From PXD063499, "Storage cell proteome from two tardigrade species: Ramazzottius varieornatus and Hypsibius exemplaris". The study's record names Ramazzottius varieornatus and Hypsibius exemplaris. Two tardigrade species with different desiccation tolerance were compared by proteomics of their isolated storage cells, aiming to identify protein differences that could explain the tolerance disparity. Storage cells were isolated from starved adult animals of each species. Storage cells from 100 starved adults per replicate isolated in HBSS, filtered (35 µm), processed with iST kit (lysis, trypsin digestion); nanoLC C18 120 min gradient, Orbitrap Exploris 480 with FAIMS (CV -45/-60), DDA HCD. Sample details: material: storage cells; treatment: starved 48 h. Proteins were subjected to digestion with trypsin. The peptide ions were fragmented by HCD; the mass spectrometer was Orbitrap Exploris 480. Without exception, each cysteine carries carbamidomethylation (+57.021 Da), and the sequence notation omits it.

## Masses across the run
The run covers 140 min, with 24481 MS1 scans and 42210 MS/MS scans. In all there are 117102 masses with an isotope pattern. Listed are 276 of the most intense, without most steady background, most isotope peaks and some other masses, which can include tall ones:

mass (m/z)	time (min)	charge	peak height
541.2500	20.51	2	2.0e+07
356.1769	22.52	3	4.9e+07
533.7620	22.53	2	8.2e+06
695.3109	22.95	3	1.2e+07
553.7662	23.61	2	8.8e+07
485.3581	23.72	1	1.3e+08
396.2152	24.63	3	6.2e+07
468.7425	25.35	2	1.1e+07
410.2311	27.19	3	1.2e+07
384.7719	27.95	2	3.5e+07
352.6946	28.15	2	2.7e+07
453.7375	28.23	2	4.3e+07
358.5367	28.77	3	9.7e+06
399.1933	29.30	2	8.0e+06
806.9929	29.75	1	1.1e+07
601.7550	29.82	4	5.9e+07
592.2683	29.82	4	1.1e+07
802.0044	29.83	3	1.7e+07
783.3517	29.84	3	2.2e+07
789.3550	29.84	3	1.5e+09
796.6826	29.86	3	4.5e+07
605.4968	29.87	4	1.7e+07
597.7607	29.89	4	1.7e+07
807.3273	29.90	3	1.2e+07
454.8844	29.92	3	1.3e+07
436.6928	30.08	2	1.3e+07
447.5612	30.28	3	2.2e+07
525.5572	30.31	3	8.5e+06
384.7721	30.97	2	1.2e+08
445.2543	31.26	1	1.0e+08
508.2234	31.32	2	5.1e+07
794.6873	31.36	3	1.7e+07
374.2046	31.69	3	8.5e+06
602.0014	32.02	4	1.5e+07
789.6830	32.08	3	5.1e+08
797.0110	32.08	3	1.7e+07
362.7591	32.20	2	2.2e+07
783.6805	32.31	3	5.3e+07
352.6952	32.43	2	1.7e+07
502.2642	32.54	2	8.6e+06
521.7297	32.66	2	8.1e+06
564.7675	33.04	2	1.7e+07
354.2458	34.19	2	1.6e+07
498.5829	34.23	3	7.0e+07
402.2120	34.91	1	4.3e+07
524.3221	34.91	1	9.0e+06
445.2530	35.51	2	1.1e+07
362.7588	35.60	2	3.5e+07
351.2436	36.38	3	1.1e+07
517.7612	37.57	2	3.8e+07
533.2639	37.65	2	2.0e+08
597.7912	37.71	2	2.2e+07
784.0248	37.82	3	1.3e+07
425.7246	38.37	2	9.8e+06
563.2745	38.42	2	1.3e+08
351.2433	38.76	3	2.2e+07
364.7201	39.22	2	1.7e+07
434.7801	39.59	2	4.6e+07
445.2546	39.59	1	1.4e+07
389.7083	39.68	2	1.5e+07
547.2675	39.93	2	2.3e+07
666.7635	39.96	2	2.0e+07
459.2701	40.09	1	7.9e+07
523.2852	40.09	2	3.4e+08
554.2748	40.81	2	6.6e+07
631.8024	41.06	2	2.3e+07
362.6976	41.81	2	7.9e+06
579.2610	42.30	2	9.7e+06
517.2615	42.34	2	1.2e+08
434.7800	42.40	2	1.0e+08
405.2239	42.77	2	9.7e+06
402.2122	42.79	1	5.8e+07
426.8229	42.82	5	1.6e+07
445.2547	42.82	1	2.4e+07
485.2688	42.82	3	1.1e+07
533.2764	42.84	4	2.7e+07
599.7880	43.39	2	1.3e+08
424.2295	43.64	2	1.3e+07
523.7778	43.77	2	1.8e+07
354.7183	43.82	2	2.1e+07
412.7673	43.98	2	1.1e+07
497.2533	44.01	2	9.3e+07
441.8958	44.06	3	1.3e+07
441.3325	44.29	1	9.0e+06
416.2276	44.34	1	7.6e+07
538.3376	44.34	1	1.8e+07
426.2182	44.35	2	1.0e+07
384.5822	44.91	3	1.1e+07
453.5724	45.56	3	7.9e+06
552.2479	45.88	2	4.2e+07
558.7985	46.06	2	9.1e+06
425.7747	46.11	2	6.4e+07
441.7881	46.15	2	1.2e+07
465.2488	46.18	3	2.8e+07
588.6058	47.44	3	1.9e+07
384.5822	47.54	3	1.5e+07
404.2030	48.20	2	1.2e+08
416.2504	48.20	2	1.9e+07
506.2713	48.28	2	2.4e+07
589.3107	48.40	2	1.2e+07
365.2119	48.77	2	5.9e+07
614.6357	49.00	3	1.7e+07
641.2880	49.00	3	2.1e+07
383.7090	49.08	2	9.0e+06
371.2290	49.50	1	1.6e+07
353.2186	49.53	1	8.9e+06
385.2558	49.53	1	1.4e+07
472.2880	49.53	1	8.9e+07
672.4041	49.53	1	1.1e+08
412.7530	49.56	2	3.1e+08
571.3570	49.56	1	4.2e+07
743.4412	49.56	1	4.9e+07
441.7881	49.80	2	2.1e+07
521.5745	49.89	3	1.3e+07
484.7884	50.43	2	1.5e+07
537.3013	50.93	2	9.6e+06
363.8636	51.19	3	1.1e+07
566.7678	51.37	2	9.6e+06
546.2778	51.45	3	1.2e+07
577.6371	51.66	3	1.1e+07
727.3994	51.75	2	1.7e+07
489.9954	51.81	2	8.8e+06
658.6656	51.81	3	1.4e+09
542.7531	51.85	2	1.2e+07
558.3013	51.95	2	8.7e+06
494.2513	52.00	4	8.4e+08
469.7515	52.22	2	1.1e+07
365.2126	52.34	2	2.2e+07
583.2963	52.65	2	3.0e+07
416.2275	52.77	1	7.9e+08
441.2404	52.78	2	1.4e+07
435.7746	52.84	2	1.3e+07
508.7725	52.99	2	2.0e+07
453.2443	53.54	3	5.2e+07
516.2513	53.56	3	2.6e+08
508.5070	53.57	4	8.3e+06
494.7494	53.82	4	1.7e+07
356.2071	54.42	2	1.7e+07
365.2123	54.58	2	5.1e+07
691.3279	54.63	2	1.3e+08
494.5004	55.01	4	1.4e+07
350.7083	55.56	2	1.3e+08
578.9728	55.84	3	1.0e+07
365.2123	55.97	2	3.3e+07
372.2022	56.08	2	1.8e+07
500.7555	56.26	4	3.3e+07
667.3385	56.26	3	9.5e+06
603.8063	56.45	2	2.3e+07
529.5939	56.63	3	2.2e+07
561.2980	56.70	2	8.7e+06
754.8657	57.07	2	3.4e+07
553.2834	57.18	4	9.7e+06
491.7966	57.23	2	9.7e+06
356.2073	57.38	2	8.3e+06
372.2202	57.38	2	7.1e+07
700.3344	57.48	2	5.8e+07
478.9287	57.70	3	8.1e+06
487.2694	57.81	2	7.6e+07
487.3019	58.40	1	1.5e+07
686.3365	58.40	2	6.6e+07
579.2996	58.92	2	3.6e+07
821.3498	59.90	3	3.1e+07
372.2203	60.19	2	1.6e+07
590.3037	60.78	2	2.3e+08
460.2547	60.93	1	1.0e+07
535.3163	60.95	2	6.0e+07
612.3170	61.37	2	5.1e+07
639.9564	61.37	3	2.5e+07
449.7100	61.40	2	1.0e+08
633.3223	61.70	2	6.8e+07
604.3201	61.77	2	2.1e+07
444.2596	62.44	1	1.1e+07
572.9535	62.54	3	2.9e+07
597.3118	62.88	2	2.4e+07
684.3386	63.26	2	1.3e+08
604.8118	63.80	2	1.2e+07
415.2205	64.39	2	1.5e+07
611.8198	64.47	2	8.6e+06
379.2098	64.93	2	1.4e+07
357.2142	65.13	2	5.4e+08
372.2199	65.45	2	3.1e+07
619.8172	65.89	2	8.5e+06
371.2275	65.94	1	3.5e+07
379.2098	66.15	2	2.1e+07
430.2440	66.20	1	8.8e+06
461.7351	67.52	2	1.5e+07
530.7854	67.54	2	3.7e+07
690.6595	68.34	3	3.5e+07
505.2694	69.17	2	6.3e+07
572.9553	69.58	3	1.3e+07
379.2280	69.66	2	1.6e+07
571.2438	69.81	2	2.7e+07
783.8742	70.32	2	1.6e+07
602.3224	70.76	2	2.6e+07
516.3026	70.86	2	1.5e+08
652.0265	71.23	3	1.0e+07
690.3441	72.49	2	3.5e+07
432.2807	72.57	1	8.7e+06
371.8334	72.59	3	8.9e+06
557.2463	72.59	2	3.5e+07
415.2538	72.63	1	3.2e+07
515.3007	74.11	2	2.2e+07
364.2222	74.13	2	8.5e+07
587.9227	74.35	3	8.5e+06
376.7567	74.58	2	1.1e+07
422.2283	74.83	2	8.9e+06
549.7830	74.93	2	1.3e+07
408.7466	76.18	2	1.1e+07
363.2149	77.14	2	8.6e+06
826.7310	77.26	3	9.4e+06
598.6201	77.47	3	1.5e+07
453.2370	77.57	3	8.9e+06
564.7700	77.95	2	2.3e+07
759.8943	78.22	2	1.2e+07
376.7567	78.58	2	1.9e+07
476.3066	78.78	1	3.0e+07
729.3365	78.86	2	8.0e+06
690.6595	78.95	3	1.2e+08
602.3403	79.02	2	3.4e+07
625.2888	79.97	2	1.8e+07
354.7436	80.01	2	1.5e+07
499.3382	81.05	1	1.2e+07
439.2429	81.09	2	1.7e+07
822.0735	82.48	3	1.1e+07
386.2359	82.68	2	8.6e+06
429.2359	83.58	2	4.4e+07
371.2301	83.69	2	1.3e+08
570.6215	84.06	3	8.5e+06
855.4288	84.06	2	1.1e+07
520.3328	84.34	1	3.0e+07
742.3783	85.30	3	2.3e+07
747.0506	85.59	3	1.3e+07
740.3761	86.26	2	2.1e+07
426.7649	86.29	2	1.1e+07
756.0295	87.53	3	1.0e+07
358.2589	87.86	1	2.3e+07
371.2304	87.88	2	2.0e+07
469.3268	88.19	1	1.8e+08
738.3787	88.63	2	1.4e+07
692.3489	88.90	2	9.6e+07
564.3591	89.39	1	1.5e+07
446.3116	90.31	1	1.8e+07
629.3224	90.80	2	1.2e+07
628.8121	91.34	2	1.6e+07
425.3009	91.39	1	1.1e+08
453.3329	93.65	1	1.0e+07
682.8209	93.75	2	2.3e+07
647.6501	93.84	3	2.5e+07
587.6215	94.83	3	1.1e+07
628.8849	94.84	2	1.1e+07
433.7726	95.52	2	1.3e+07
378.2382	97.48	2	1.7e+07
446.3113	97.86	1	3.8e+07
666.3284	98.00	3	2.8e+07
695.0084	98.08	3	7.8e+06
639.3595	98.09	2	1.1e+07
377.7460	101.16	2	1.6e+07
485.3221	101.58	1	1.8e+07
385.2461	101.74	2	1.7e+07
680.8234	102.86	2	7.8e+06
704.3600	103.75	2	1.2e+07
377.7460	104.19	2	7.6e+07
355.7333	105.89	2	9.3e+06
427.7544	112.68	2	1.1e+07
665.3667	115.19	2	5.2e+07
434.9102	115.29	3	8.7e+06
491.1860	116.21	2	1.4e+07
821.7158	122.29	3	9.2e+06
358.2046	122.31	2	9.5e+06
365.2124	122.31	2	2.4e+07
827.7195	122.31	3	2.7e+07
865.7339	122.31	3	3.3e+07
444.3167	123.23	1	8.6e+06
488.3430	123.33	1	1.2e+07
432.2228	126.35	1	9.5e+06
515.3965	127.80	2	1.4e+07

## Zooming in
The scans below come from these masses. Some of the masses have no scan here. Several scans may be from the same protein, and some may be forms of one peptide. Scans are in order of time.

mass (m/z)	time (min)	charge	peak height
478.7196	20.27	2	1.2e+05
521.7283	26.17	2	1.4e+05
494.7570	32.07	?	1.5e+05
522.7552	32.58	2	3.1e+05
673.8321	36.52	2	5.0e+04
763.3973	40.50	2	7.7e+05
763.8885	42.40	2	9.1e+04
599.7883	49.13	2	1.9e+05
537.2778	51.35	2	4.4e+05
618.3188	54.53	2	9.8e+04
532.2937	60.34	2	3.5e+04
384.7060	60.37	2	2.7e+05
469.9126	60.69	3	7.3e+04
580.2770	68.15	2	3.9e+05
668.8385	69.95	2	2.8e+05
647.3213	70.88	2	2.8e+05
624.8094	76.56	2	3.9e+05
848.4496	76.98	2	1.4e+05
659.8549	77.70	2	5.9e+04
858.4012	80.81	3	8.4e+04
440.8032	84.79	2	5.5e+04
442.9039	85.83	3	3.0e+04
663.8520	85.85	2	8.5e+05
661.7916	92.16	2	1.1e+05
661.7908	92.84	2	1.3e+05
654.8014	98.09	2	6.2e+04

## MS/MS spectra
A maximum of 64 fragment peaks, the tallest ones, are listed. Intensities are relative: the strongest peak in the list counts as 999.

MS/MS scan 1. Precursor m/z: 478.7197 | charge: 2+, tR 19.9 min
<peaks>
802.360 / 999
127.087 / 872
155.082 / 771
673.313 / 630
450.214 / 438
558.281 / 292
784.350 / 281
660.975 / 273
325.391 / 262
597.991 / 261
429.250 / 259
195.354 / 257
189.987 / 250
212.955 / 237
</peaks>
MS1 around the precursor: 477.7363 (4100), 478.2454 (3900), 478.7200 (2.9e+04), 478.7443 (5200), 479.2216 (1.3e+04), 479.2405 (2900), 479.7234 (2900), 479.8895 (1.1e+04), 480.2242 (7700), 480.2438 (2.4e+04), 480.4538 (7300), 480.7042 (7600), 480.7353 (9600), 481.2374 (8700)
Rank 1: GPEDEAGGPK
Certainty: probable
Ions assigned:
127.087 a2
155.082 b2
429.250 y5
450.214 y9^2
558.281 y6
673.313 y7
784.350 y8-18
802.360 y8

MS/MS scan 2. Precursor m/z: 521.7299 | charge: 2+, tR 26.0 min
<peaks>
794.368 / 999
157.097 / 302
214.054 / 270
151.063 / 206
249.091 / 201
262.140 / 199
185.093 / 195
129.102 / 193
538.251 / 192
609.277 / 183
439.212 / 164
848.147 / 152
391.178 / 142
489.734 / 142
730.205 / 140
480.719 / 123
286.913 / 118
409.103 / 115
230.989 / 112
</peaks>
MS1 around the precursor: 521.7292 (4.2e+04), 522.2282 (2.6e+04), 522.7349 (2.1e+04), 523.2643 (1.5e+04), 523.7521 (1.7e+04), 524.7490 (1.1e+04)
Rank 1: TM(+15.99)GQAFEDK
Certainty: confident
Ions assigned:
129.102 y1-18
185.093 b2-64
249.091 b2
262.140 y2
391.178 y3
489.734 parent-64^2
538.251 y4
794.368 y7

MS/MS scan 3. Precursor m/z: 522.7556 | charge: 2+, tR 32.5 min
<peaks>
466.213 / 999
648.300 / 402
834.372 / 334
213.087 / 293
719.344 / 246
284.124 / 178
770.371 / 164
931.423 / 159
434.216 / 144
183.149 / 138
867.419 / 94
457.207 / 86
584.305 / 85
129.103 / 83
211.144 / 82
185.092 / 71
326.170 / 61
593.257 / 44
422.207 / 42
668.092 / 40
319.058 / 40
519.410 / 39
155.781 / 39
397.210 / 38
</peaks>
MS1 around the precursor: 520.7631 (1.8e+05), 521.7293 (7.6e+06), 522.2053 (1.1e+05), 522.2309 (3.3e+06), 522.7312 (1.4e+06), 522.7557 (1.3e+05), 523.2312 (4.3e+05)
Rank 1: LPDAPEM(+15.99)QK
Certainty: confident
Ions assigned:
129.103 y1-18
183.149 a2
185.092 int(PD-28)
211.144 b2
213.087 int(PD)
284.124 int(PDA)
326.170 b3
397.210 b4
422.207 y3
434.216 y8-64^2
457.207 y8-18^2
466.213 y8^2
584.305 y5-64
648.300 y5
719.344 y6
770.371 y7-64
834.372 y7
867.419 y8-64
931.423 y8

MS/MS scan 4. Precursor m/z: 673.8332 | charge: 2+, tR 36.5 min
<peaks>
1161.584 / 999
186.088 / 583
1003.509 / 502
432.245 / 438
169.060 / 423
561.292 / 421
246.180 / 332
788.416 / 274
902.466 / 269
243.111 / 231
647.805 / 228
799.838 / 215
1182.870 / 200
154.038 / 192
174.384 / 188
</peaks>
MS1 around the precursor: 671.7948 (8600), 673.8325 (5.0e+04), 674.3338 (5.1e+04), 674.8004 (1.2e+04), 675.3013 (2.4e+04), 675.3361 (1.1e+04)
Rank 1: GQGTTNNIEGEVK
Certainty: confident
Ions assigned:
169.060 b2-17
186.088 b2
243.111 b3
246.180 y2
432.245 y4
561.292 y5
788.416 y7
902.466 y8
1003.509 y9
1161.584 y11

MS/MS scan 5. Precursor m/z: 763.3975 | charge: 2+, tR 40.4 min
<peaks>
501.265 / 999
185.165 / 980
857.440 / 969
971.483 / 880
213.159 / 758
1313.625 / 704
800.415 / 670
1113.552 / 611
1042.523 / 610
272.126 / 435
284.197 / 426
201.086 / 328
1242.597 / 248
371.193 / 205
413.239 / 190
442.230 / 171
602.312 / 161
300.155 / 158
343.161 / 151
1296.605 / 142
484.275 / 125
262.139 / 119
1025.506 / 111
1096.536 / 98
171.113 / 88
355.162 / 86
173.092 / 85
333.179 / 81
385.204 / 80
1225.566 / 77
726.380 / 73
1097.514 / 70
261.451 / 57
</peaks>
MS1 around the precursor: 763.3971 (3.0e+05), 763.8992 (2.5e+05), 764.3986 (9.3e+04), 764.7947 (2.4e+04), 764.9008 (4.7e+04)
Rank 1: IVAEAANGPTTPAADK
Certainty: confident
Ions assigned:
171.113 int(VA)
173.092 int(AE-28)
185.165 a2
201.086 int(AE)
213.159 b2
262.139 y2
272.126 int(AEA)
284.197 b3
300.155 int(VAE)
333.179 y3
343.161 int(AEAA)
355.162 int(PAAD)
371.193 int(VAEA)
413.239 b4
484.275 b5
501.265 y5
602.312 y6
726.380 b8
800.415 y8
857.440 y9
971.483 y10
1025.506 b11
1042.523 y11
1096.536 y12-17
1113.552 y12
1225.566 y13-17
1242.597 y13
1296.605 y14-17
1313.625 y14

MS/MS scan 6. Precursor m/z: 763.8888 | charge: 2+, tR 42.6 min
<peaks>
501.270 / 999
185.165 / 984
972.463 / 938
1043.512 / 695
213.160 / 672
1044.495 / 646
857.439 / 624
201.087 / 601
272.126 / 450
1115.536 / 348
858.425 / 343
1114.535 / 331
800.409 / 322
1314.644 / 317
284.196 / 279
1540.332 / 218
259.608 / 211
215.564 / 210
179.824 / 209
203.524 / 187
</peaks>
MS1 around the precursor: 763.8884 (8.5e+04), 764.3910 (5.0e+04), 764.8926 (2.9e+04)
Relative to scan 5, the neutral mass is about 0.98 Da heavier. Shared peaks include that scan's b2, b3, y5, y8 and y9. Shifted by that mass: scan 5's y10 to 972.463, y11 to 1043.512, y12 to 1114.535.
Rank 1: IVAEAAN(+0.98)GPTTPAADK
Certainty: confident
Ions assigned:
185.165 a2
201.087 int(AE)
213.160 b2
272.126 int(AEA)
284.196 b3
501.270 y5
800.409 y8
857.439 y9
972.463 y10
1043.512 y11
1114.535 y12
1115.536 y12 M+1

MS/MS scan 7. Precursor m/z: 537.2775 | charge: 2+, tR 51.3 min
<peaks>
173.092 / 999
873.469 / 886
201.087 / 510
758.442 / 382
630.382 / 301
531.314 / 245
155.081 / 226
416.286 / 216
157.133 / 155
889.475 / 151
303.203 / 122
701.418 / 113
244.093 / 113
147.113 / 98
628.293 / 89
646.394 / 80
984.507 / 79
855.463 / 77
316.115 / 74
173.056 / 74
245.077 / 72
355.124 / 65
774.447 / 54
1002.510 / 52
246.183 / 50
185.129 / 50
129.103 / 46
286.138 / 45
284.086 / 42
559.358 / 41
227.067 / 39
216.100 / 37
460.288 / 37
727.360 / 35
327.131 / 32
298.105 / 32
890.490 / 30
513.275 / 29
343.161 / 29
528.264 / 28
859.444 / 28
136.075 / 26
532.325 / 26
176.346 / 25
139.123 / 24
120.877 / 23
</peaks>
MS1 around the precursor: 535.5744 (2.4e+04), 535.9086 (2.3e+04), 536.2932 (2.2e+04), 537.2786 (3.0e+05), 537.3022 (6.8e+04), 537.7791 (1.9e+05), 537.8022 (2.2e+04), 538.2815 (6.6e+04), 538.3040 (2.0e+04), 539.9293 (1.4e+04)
Rank 1: AEDGAVDLGVK
Certainty: confident
Ions assigned:
129.103 y1-18
147.113 y1
173.056 int(DG)
173.092 a2
201.087 b2
227.067 int(ED-18)
244.093 int(DGA)
245.077 int(ED)
246.183 y2
286.138 int(AVD)
298.105 b3-18
303.203 y3
316.115 b3
343.161 int(DGAV)
355.124 b4-18
416.286 y4
531.314 y5
630.382 y6
701.418 y7
758.442 y8
855.463 y9-18
873.469 y9
984.507 y10-18
1002.510 y10

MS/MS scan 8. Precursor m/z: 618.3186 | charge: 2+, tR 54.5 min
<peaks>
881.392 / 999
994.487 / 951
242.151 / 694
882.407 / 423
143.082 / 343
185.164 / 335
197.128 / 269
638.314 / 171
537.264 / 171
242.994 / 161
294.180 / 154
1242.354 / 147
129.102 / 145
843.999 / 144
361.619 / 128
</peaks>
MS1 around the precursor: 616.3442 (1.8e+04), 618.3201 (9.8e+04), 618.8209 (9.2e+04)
Rank 1: AAVIDQTNEFK
Certainty: confident
Ions assigned:
129.102 y1-18
143.082 b2
242.151 b3
294.180 y2
537.264 y4
638.314 y5
881.392 y7
994.487 y8

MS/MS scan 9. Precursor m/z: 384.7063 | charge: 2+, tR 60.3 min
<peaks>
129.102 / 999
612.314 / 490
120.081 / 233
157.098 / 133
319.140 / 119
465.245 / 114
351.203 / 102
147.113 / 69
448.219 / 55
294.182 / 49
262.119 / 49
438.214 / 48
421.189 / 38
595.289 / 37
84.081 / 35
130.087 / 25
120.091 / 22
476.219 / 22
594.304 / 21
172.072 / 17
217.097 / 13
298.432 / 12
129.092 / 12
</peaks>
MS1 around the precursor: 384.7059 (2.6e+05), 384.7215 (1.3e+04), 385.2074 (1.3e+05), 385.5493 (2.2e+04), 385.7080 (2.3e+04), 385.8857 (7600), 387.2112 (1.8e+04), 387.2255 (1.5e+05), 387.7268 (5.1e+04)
Rank 1: GVFNGFK
Certainty: probable
Ions assigned:
84.081 K-17 immonium
120.081 F immonium
129.102 a2
130.087 y1-17
147.113 y1
157.098 b2
172.072 int(NG)
262.119 int(FN)
294.182 y2
319.140 int(FNG)
351.203 y3
448.219 y4-17
465.245 y4
595.289 y5-17
612.314 y5

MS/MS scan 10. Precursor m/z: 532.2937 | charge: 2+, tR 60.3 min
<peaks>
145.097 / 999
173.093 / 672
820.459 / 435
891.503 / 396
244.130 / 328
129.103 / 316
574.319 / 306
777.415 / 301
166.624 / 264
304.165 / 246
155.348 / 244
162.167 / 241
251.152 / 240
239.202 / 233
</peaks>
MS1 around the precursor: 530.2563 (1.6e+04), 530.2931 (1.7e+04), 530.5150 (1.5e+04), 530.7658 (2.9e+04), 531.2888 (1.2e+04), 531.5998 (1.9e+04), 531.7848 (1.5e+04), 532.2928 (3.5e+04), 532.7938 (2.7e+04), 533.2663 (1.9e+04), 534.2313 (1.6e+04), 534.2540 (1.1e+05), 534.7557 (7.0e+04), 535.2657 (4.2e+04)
Rank 1: TAAFVNAIEK
Certainty: probable
Ions assigned:
129.103 y1-18
145.097 a2
173.093 b2
244.130 b3
574.319 y5
820.459 y7
891.503 y8

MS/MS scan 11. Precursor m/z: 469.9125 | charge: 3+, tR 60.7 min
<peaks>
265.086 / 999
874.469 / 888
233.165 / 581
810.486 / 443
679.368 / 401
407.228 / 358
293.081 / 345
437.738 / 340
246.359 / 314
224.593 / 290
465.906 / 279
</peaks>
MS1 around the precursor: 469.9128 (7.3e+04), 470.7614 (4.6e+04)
Rank 1: unassigned

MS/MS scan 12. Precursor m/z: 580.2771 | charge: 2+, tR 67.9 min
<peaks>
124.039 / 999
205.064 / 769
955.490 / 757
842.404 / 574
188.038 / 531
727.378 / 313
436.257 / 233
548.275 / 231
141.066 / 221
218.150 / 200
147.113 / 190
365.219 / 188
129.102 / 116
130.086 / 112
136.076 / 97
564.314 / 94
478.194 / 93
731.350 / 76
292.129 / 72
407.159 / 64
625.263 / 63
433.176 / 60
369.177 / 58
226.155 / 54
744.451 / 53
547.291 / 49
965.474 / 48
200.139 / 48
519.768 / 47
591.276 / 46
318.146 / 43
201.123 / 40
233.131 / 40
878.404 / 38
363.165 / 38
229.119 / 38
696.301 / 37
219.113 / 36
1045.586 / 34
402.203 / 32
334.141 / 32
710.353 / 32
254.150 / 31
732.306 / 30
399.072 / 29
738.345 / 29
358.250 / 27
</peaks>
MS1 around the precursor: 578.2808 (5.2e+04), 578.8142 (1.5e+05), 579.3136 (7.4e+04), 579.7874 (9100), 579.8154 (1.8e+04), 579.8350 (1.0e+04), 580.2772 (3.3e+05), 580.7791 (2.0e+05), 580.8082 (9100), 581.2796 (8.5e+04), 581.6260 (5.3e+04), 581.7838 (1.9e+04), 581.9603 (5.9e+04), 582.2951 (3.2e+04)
Rank 1: GM(+15.99)LDYQAFAK
Certainty: confident
Ions assigned:
129.102 y1-18
130.086 y1-17
136.076 Y immonium
141.066 b2-64
147.113 y1
200.139 y2-18
201.123 y2-17
205.064 b2
218.150 y2
219.113 int(AF)
229.119 int(LD)
254.150 b3-64
292.129 int(YQ)
318.146 b3
363.165 int(YQA)
365.219 y3
369.177 b4-64
407.159 int(DYQ)
433.176 b4
436.257 y4
478.194 int(DYQA)
547.291 y5-17
548.275 parent-64^2
564.314 y5
710.353 y6-17
727.378 y6
842.404 y7
878.404 b8-64
955.490 y8

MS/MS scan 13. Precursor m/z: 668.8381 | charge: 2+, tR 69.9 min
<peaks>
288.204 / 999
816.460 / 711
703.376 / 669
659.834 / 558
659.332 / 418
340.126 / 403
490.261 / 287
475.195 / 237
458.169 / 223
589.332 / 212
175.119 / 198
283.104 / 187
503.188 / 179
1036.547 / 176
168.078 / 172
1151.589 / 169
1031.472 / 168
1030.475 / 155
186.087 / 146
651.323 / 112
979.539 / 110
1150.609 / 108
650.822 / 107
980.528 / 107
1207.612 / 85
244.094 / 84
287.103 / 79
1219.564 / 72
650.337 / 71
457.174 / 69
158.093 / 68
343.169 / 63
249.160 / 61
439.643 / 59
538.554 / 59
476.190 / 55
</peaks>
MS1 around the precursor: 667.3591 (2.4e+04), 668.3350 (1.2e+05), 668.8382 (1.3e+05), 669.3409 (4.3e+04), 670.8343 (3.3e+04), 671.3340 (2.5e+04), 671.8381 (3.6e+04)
Rank 1: QGNGYINVSDLR picked at isotope +1
Certainty: confident
Ions assigned:
158.093 a2
168.078 b2-18
175.119 y1
186.087 b2
283.104 b3-17
288.204 y2
340.126 b4-17
490.261 y4
503.188 b5-17
589.332 y5
659.332 parent-18^2
659.834 parent-18^2 M+1
703.376 y6
816.460 y7
1036.547 y9
1207.612 y11

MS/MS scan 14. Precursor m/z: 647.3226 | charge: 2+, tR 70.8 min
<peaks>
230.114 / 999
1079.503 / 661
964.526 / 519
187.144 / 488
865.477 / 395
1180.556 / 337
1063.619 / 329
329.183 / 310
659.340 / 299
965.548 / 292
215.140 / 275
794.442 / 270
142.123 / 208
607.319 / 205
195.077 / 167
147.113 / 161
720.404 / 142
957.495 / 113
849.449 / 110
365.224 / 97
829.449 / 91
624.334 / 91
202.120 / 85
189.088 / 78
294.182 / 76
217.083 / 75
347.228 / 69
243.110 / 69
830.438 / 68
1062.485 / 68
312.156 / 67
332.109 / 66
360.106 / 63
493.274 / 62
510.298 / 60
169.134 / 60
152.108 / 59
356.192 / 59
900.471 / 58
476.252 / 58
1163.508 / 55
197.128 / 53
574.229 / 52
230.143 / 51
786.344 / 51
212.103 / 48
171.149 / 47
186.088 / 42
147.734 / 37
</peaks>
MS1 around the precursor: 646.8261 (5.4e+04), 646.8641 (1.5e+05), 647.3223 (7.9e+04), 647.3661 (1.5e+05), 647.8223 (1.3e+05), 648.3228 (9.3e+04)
Rank 1: LTDDELNQAFK
Certainty: confident
Ions assigned:
147.113 y1
187.144 a2
197.128 b2-18
215.140 b2
294.182 y2
312.156 b3-18
332.109 int(TDD)
356.192 int(LNQ)
360.106 int(DDE)
365.224 y3
476.252 y4-17
493.274 y4
574.229 b5
607.319 y5
720.404 y6
849.449 y7
1062.485 y9-17
1079.503 y9
1163.508 y10-17
1180.556 y10
Likely interfering peptide: TQVVAGINYSLK, charge 2, m/z 646.86; its peaks: b2 230.114, b3 329.183, y3 347.228, y5 624.334, y7 794.442, y8 865.477, y10 1063.619

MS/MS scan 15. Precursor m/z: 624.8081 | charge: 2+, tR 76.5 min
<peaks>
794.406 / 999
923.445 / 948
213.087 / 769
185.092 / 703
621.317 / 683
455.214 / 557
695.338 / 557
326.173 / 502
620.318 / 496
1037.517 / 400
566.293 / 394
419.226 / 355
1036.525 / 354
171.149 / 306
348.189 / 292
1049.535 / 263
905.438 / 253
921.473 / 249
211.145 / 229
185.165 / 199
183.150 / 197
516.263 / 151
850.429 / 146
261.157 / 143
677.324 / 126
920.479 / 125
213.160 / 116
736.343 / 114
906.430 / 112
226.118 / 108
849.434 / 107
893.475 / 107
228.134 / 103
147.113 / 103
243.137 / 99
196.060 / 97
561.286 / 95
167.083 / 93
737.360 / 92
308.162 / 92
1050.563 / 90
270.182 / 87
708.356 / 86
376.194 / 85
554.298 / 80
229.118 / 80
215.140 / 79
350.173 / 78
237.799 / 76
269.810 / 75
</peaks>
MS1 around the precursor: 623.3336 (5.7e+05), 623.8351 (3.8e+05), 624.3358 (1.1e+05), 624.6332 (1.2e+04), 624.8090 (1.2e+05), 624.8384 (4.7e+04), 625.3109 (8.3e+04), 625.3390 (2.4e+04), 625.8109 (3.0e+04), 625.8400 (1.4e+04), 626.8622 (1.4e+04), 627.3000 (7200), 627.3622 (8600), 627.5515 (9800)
Rank 1: DPLEVEFASNK
Certainty: confident
Ions assigned:
147.113 y1
183.150 int(PL-28)
185.092 a2
211.145 int(PL)
213.087 b2
215.140 int(LE-28)
229.118 int(EV)
243.137 int(LE)
261.157 y2
308.162 b3-18
326.173 b3
348.189 y3
419.226 y4
455.214 b4
566.293 y5
677.324 y6-18
695.338 y6
794.406 y7
905.438 y8-18
906.430 y8-17
923.445 y8
1036.525 y9

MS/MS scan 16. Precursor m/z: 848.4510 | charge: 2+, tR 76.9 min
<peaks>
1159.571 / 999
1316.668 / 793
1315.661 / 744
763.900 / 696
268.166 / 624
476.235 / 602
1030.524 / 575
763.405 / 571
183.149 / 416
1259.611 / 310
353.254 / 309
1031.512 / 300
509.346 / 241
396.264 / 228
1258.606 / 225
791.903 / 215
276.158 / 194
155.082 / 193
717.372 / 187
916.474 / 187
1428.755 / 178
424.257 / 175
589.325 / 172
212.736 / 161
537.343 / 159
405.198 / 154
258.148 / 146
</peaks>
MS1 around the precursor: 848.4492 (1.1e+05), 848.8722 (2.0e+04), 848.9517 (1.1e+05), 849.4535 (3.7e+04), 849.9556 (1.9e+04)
Rank 1: LGPLGVENAQQIAEEK
Certainty: confident
Ions assigned:
155.082 int(GP)
258.148 y2-18
268.166 b3
276.158 y2
405.198 y3
476.235 y4
509.346 a6
537.343 b6
589.325 y5
717.372 y6
763.405 y14^2
763.900 y14^2 M+1
791.903 y15^2
916.474 y8
1030.524 y9
1159.571 y10
1258.606 y11
1259.611 y11 M+1
1315.661 y12
1316.668 y12 M+1
1428.755 y13

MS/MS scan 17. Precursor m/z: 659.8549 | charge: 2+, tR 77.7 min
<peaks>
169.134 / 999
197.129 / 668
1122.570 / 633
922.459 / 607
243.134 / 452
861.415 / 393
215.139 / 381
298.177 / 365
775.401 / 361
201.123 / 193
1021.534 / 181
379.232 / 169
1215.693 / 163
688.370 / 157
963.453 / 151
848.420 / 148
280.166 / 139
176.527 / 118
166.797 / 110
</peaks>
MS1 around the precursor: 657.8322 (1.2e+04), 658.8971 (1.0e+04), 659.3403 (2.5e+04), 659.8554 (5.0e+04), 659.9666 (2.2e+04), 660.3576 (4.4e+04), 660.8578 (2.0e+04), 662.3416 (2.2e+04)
Rank 1: PVTVFSLENGAGK
Certainty: probable
Ions assigned:
169.134 a2
197.129 b2
201.123 int(VT)
215.139 int(LE-28)
243.134 int(LE)
280.166 b3-18
298.177 b3
379.232 b4-18
688.370 y7
775.401 y8
922.459 y9
1021.534 y10
1122.570 y11

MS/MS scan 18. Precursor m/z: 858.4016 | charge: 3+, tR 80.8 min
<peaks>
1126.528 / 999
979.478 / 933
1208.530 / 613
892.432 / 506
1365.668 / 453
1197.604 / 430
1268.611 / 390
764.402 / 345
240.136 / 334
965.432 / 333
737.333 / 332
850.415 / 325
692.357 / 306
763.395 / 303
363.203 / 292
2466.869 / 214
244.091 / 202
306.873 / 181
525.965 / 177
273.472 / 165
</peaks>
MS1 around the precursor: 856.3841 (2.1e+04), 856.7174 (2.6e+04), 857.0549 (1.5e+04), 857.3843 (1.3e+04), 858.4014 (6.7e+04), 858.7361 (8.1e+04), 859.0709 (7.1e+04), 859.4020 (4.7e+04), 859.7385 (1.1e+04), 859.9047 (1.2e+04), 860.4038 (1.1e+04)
Rank 1: NHNSLGNIDQDPAAFSEATIDSTR
Certainty: probable
Ions assigned:
240.136 int(PAA)
244.091 int(DQ)
363.203 y3
692.357 y6
737.333 b7
763.395 y7
850.415 b8
892.432 y8
965.432 b9
979.478 y9
1126.528 y10
1208.530 b11
1268.611 y12
1365.668 y13

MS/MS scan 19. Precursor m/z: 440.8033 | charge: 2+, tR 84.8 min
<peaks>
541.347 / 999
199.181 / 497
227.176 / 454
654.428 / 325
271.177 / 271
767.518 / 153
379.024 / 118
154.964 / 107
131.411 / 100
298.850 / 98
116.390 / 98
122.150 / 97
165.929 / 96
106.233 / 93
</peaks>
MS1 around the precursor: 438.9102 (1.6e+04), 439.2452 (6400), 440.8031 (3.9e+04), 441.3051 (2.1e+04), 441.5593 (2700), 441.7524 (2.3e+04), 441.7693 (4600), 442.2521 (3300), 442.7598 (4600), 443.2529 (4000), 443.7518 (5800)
Rank 1: ILLPVIGR
Certainty: likely
Ions assigned:
199.181 a2
227.176 b2
271.177 y5^2
541.347 y5
654.428 y6
767.518 y7

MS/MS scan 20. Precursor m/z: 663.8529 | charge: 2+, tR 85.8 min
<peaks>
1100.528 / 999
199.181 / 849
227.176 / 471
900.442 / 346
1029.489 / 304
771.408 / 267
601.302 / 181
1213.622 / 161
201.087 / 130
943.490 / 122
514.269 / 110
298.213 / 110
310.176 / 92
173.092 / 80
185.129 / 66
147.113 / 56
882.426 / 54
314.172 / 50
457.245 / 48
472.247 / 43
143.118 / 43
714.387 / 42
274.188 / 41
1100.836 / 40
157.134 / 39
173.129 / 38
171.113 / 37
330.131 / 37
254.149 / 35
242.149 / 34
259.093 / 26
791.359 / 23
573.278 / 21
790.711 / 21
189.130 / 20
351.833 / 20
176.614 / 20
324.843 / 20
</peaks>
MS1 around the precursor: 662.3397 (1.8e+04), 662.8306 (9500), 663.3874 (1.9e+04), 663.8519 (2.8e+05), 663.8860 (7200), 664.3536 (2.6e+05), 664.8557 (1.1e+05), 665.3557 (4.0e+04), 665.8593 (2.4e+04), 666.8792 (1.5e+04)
Rank 1: ILAEEGLSGFYK
Certainty: confident
Ions assigned:
143.118 int(GL-28)
147.113 y1
157.134 int(LA-28)
171.113 int(GL)
173.092 int(AE-28)
185.129 int(LA)
199.181 a2
201.087 int(AE)
227.176 b2
259.093 int(EE)
298.213 b3
310.176 y2
314.172 int(LAE)
330.131 int(AEE)
457.245 y3
514.269 y4
601.302 y5
714.387 y6
771.408 y7
882.426 y8-18
900.442 y8
1029.489 y9
1100.528 y10
1213.622 y11

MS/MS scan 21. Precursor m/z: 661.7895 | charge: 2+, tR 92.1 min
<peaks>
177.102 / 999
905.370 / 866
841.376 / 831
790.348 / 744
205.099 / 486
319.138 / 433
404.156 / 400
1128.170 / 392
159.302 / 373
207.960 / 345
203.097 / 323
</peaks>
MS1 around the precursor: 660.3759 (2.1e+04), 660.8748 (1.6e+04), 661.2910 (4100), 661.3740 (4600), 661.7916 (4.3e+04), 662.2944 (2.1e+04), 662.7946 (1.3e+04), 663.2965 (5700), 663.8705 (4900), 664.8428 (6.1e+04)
Rank 1: GFNVDFDM(+15.99)FSK
Certainty: probable
Ions assigned:
177.102 a2
205.099 b2
319.138 b3
790.348 y6
841.376 y7-64
905.370 y7

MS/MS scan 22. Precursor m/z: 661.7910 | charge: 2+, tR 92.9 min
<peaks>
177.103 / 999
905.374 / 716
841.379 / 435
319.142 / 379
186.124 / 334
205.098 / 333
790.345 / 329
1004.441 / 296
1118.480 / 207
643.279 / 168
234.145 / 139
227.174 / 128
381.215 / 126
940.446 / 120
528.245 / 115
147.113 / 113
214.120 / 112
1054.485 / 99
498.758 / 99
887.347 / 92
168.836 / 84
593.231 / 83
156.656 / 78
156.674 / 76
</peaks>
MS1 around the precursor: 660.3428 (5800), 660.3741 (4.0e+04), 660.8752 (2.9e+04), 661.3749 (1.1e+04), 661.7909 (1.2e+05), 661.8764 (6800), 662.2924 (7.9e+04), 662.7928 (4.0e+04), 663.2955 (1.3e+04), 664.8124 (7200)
The same precursor as scan 21. Recurring here: that scan's b2, b3, y6 and y7.
Rank 1: GFNVDFDM(+15.99)FSK
Certainty: confident
Ions assigned:
147.113 y1
177.103 a2
186.124 int(NV-28)
205.098 b2
214.120 int(NV)
234.145 y2
319.142 b3
381.215 y3
528.245 y4
643.279 y5
790.345 y6
841.379 y7-64
905.374 y7
940.446 y8-64
1004.441 y8
1054.485 y9-64
1118.480 y9

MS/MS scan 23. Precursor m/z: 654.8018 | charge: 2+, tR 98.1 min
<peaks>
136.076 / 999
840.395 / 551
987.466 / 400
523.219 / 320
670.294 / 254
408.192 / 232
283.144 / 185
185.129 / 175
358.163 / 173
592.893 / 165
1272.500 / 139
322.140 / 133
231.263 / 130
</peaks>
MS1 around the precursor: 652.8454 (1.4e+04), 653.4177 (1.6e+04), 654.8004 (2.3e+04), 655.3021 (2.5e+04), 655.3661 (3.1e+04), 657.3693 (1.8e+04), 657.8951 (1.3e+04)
Rank 1: ASYFGLFDTCK
Certainty: confident
Ions assigned:
136.076 Y immonium
322.140 b3
408.192 y3
523.219 y4
670.294 y5
840.395 y7
987.466 y8

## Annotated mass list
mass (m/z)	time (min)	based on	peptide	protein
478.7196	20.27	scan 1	GPEDEAGGPK	Myosin regulatory light chain sqh (A0A1W0XEM2)
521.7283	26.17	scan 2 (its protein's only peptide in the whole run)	TM(+15.99)GQAFEDK	Troponin C (A0A1W0WPQ6) (rests on one peptide)
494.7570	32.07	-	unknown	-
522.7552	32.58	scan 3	LPDAPEM(+15.99)QK	Lysosomal alpha-glucosidase (A0A1W0X801)
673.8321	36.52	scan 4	GQGTTNNIEGEVK	Uncharacterized protein (A0A9X6NDV0)
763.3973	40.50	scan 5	IVAEAANGPTTPAADK	glutamate dehydrogenase [NAD(P)(+)] (A0A1D1VP89)
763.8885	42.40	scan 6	IVAEAAN(+0.98)GPTTPAADK	glutamate dehydrogenase [NAD(P)(+)] (A0A1D1VP89)
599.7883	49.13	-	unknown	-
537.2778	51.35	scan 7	AEDGAVDLGVK	H/ACA ribonucleoprotein complex subunit 4 (A0A1W0WDS5)
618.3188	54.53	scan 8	AAVIDQTNEFK	Isovaleryl-CoA dehydrogenase, mitochondrial (A0A1W0X777)
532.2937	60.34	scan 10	TAAFVNAIEK	glutamate dehydrogenase [NAD(P)(+)] (A0A1D1VP89)
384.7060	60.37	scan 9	GVFNGFK	Phosphate carrier protein, mitochondrial (A0A1W0X9M4)
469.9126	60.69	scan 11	unknown	-
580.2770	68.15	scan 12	GM(+15.99)LDYQAFAK	Myosin regulatory light chain sqh (A0A1W0XEM2)
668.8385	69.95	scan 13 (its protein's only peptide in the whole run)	QGNGYINVSDLR picked at isotope +1	Troponin C (A0A1W0WPQ6) (rests on one peptide)
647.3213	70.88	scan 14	LTDDELNQAFK	Myosin regulatory light chain sqh (A0A1W0XEM2)
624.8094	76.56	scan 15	DPLEVEFASNK	Phosphate carrier protein, mitochondrial (A0A1W0X9M4)
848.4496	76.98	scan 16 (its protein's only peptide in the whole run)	LGPLGVENAQQIAEEK	Glycine N-acyltransferase-like protein (A0A1W0X2I4) (rests on one peptide)
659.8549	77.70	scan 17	PVTVFSLENGAGK	Regulator of nonsense transcripts 1 (A0A1W0X3S6)
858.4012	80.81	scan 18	NHNSLGNIDQDPAAFSEATIDSTR	Lysosomal alpha-glucosidase (A0A1W0X801)
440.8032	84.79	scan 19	ILLPVIGR (uncertain)	-
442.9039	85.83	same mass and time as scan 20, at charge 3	ILAEEGLSGFYK	Phosphate carrier protein, mitochondrial (A0A1W0X9M4)
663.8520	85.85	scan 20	ILAEEGLSGFYK	Phosphate carrier protein, mitochondrial (A0A1W0X9M4)
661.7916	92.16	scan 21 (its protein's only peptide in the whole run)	GFNVDFDM(+15.99)FSK	Glutathione peroxidase (A0A9X6NL63) (rests on one peptide)
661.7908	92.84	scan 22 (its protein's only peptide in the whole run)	GFNVDFDM(+15.99)FSK	Glutathione peroxidase (A0A9X6NL63) (rests on one peptide)
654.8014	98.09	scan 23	ASYFGLFDTCK	ADP/ATP translocase (A0A1D1VG77)

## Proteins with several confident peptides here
- Scans 1, 12 and 14: 3 peptides of Myosin regulatory light chain sqh (BV898_00068, A0A1W0XEM2). These scans cover residues 129-139, 146-155 and 160-169 of its 171 residues.
- Scans 2 and 13: 2 peptides of Troponin C (BV898_08762, A0A1W0WPQ6). These scans cover residues 39-47 and 99-110 of its 152 residues.
- Scans 3 and 18: 2 peptides of Lysosomal alpha-glucosidase (BV898_02837, A0A1W0X801). These scans cover residues 246-254 and 725-748 of its 988 residues.
- Scans 5, 6 and 10: 2 peptides of glutamate dehydrogenase [NAD(P)(+)] (RvY_13295-1, A0A1D1VP89, Ramazzottius varieornatus). These scans cover residues 416-431 and 552-561 of its 574 residues.
- Scans 9, 15 and 20: 3 peptides of Phosphate carrier protein, mitochondrial (BV898_01770, A0A1W0X9M4). These scans cover residues 110-120, 159-165 and 264-275 of its 423 residues.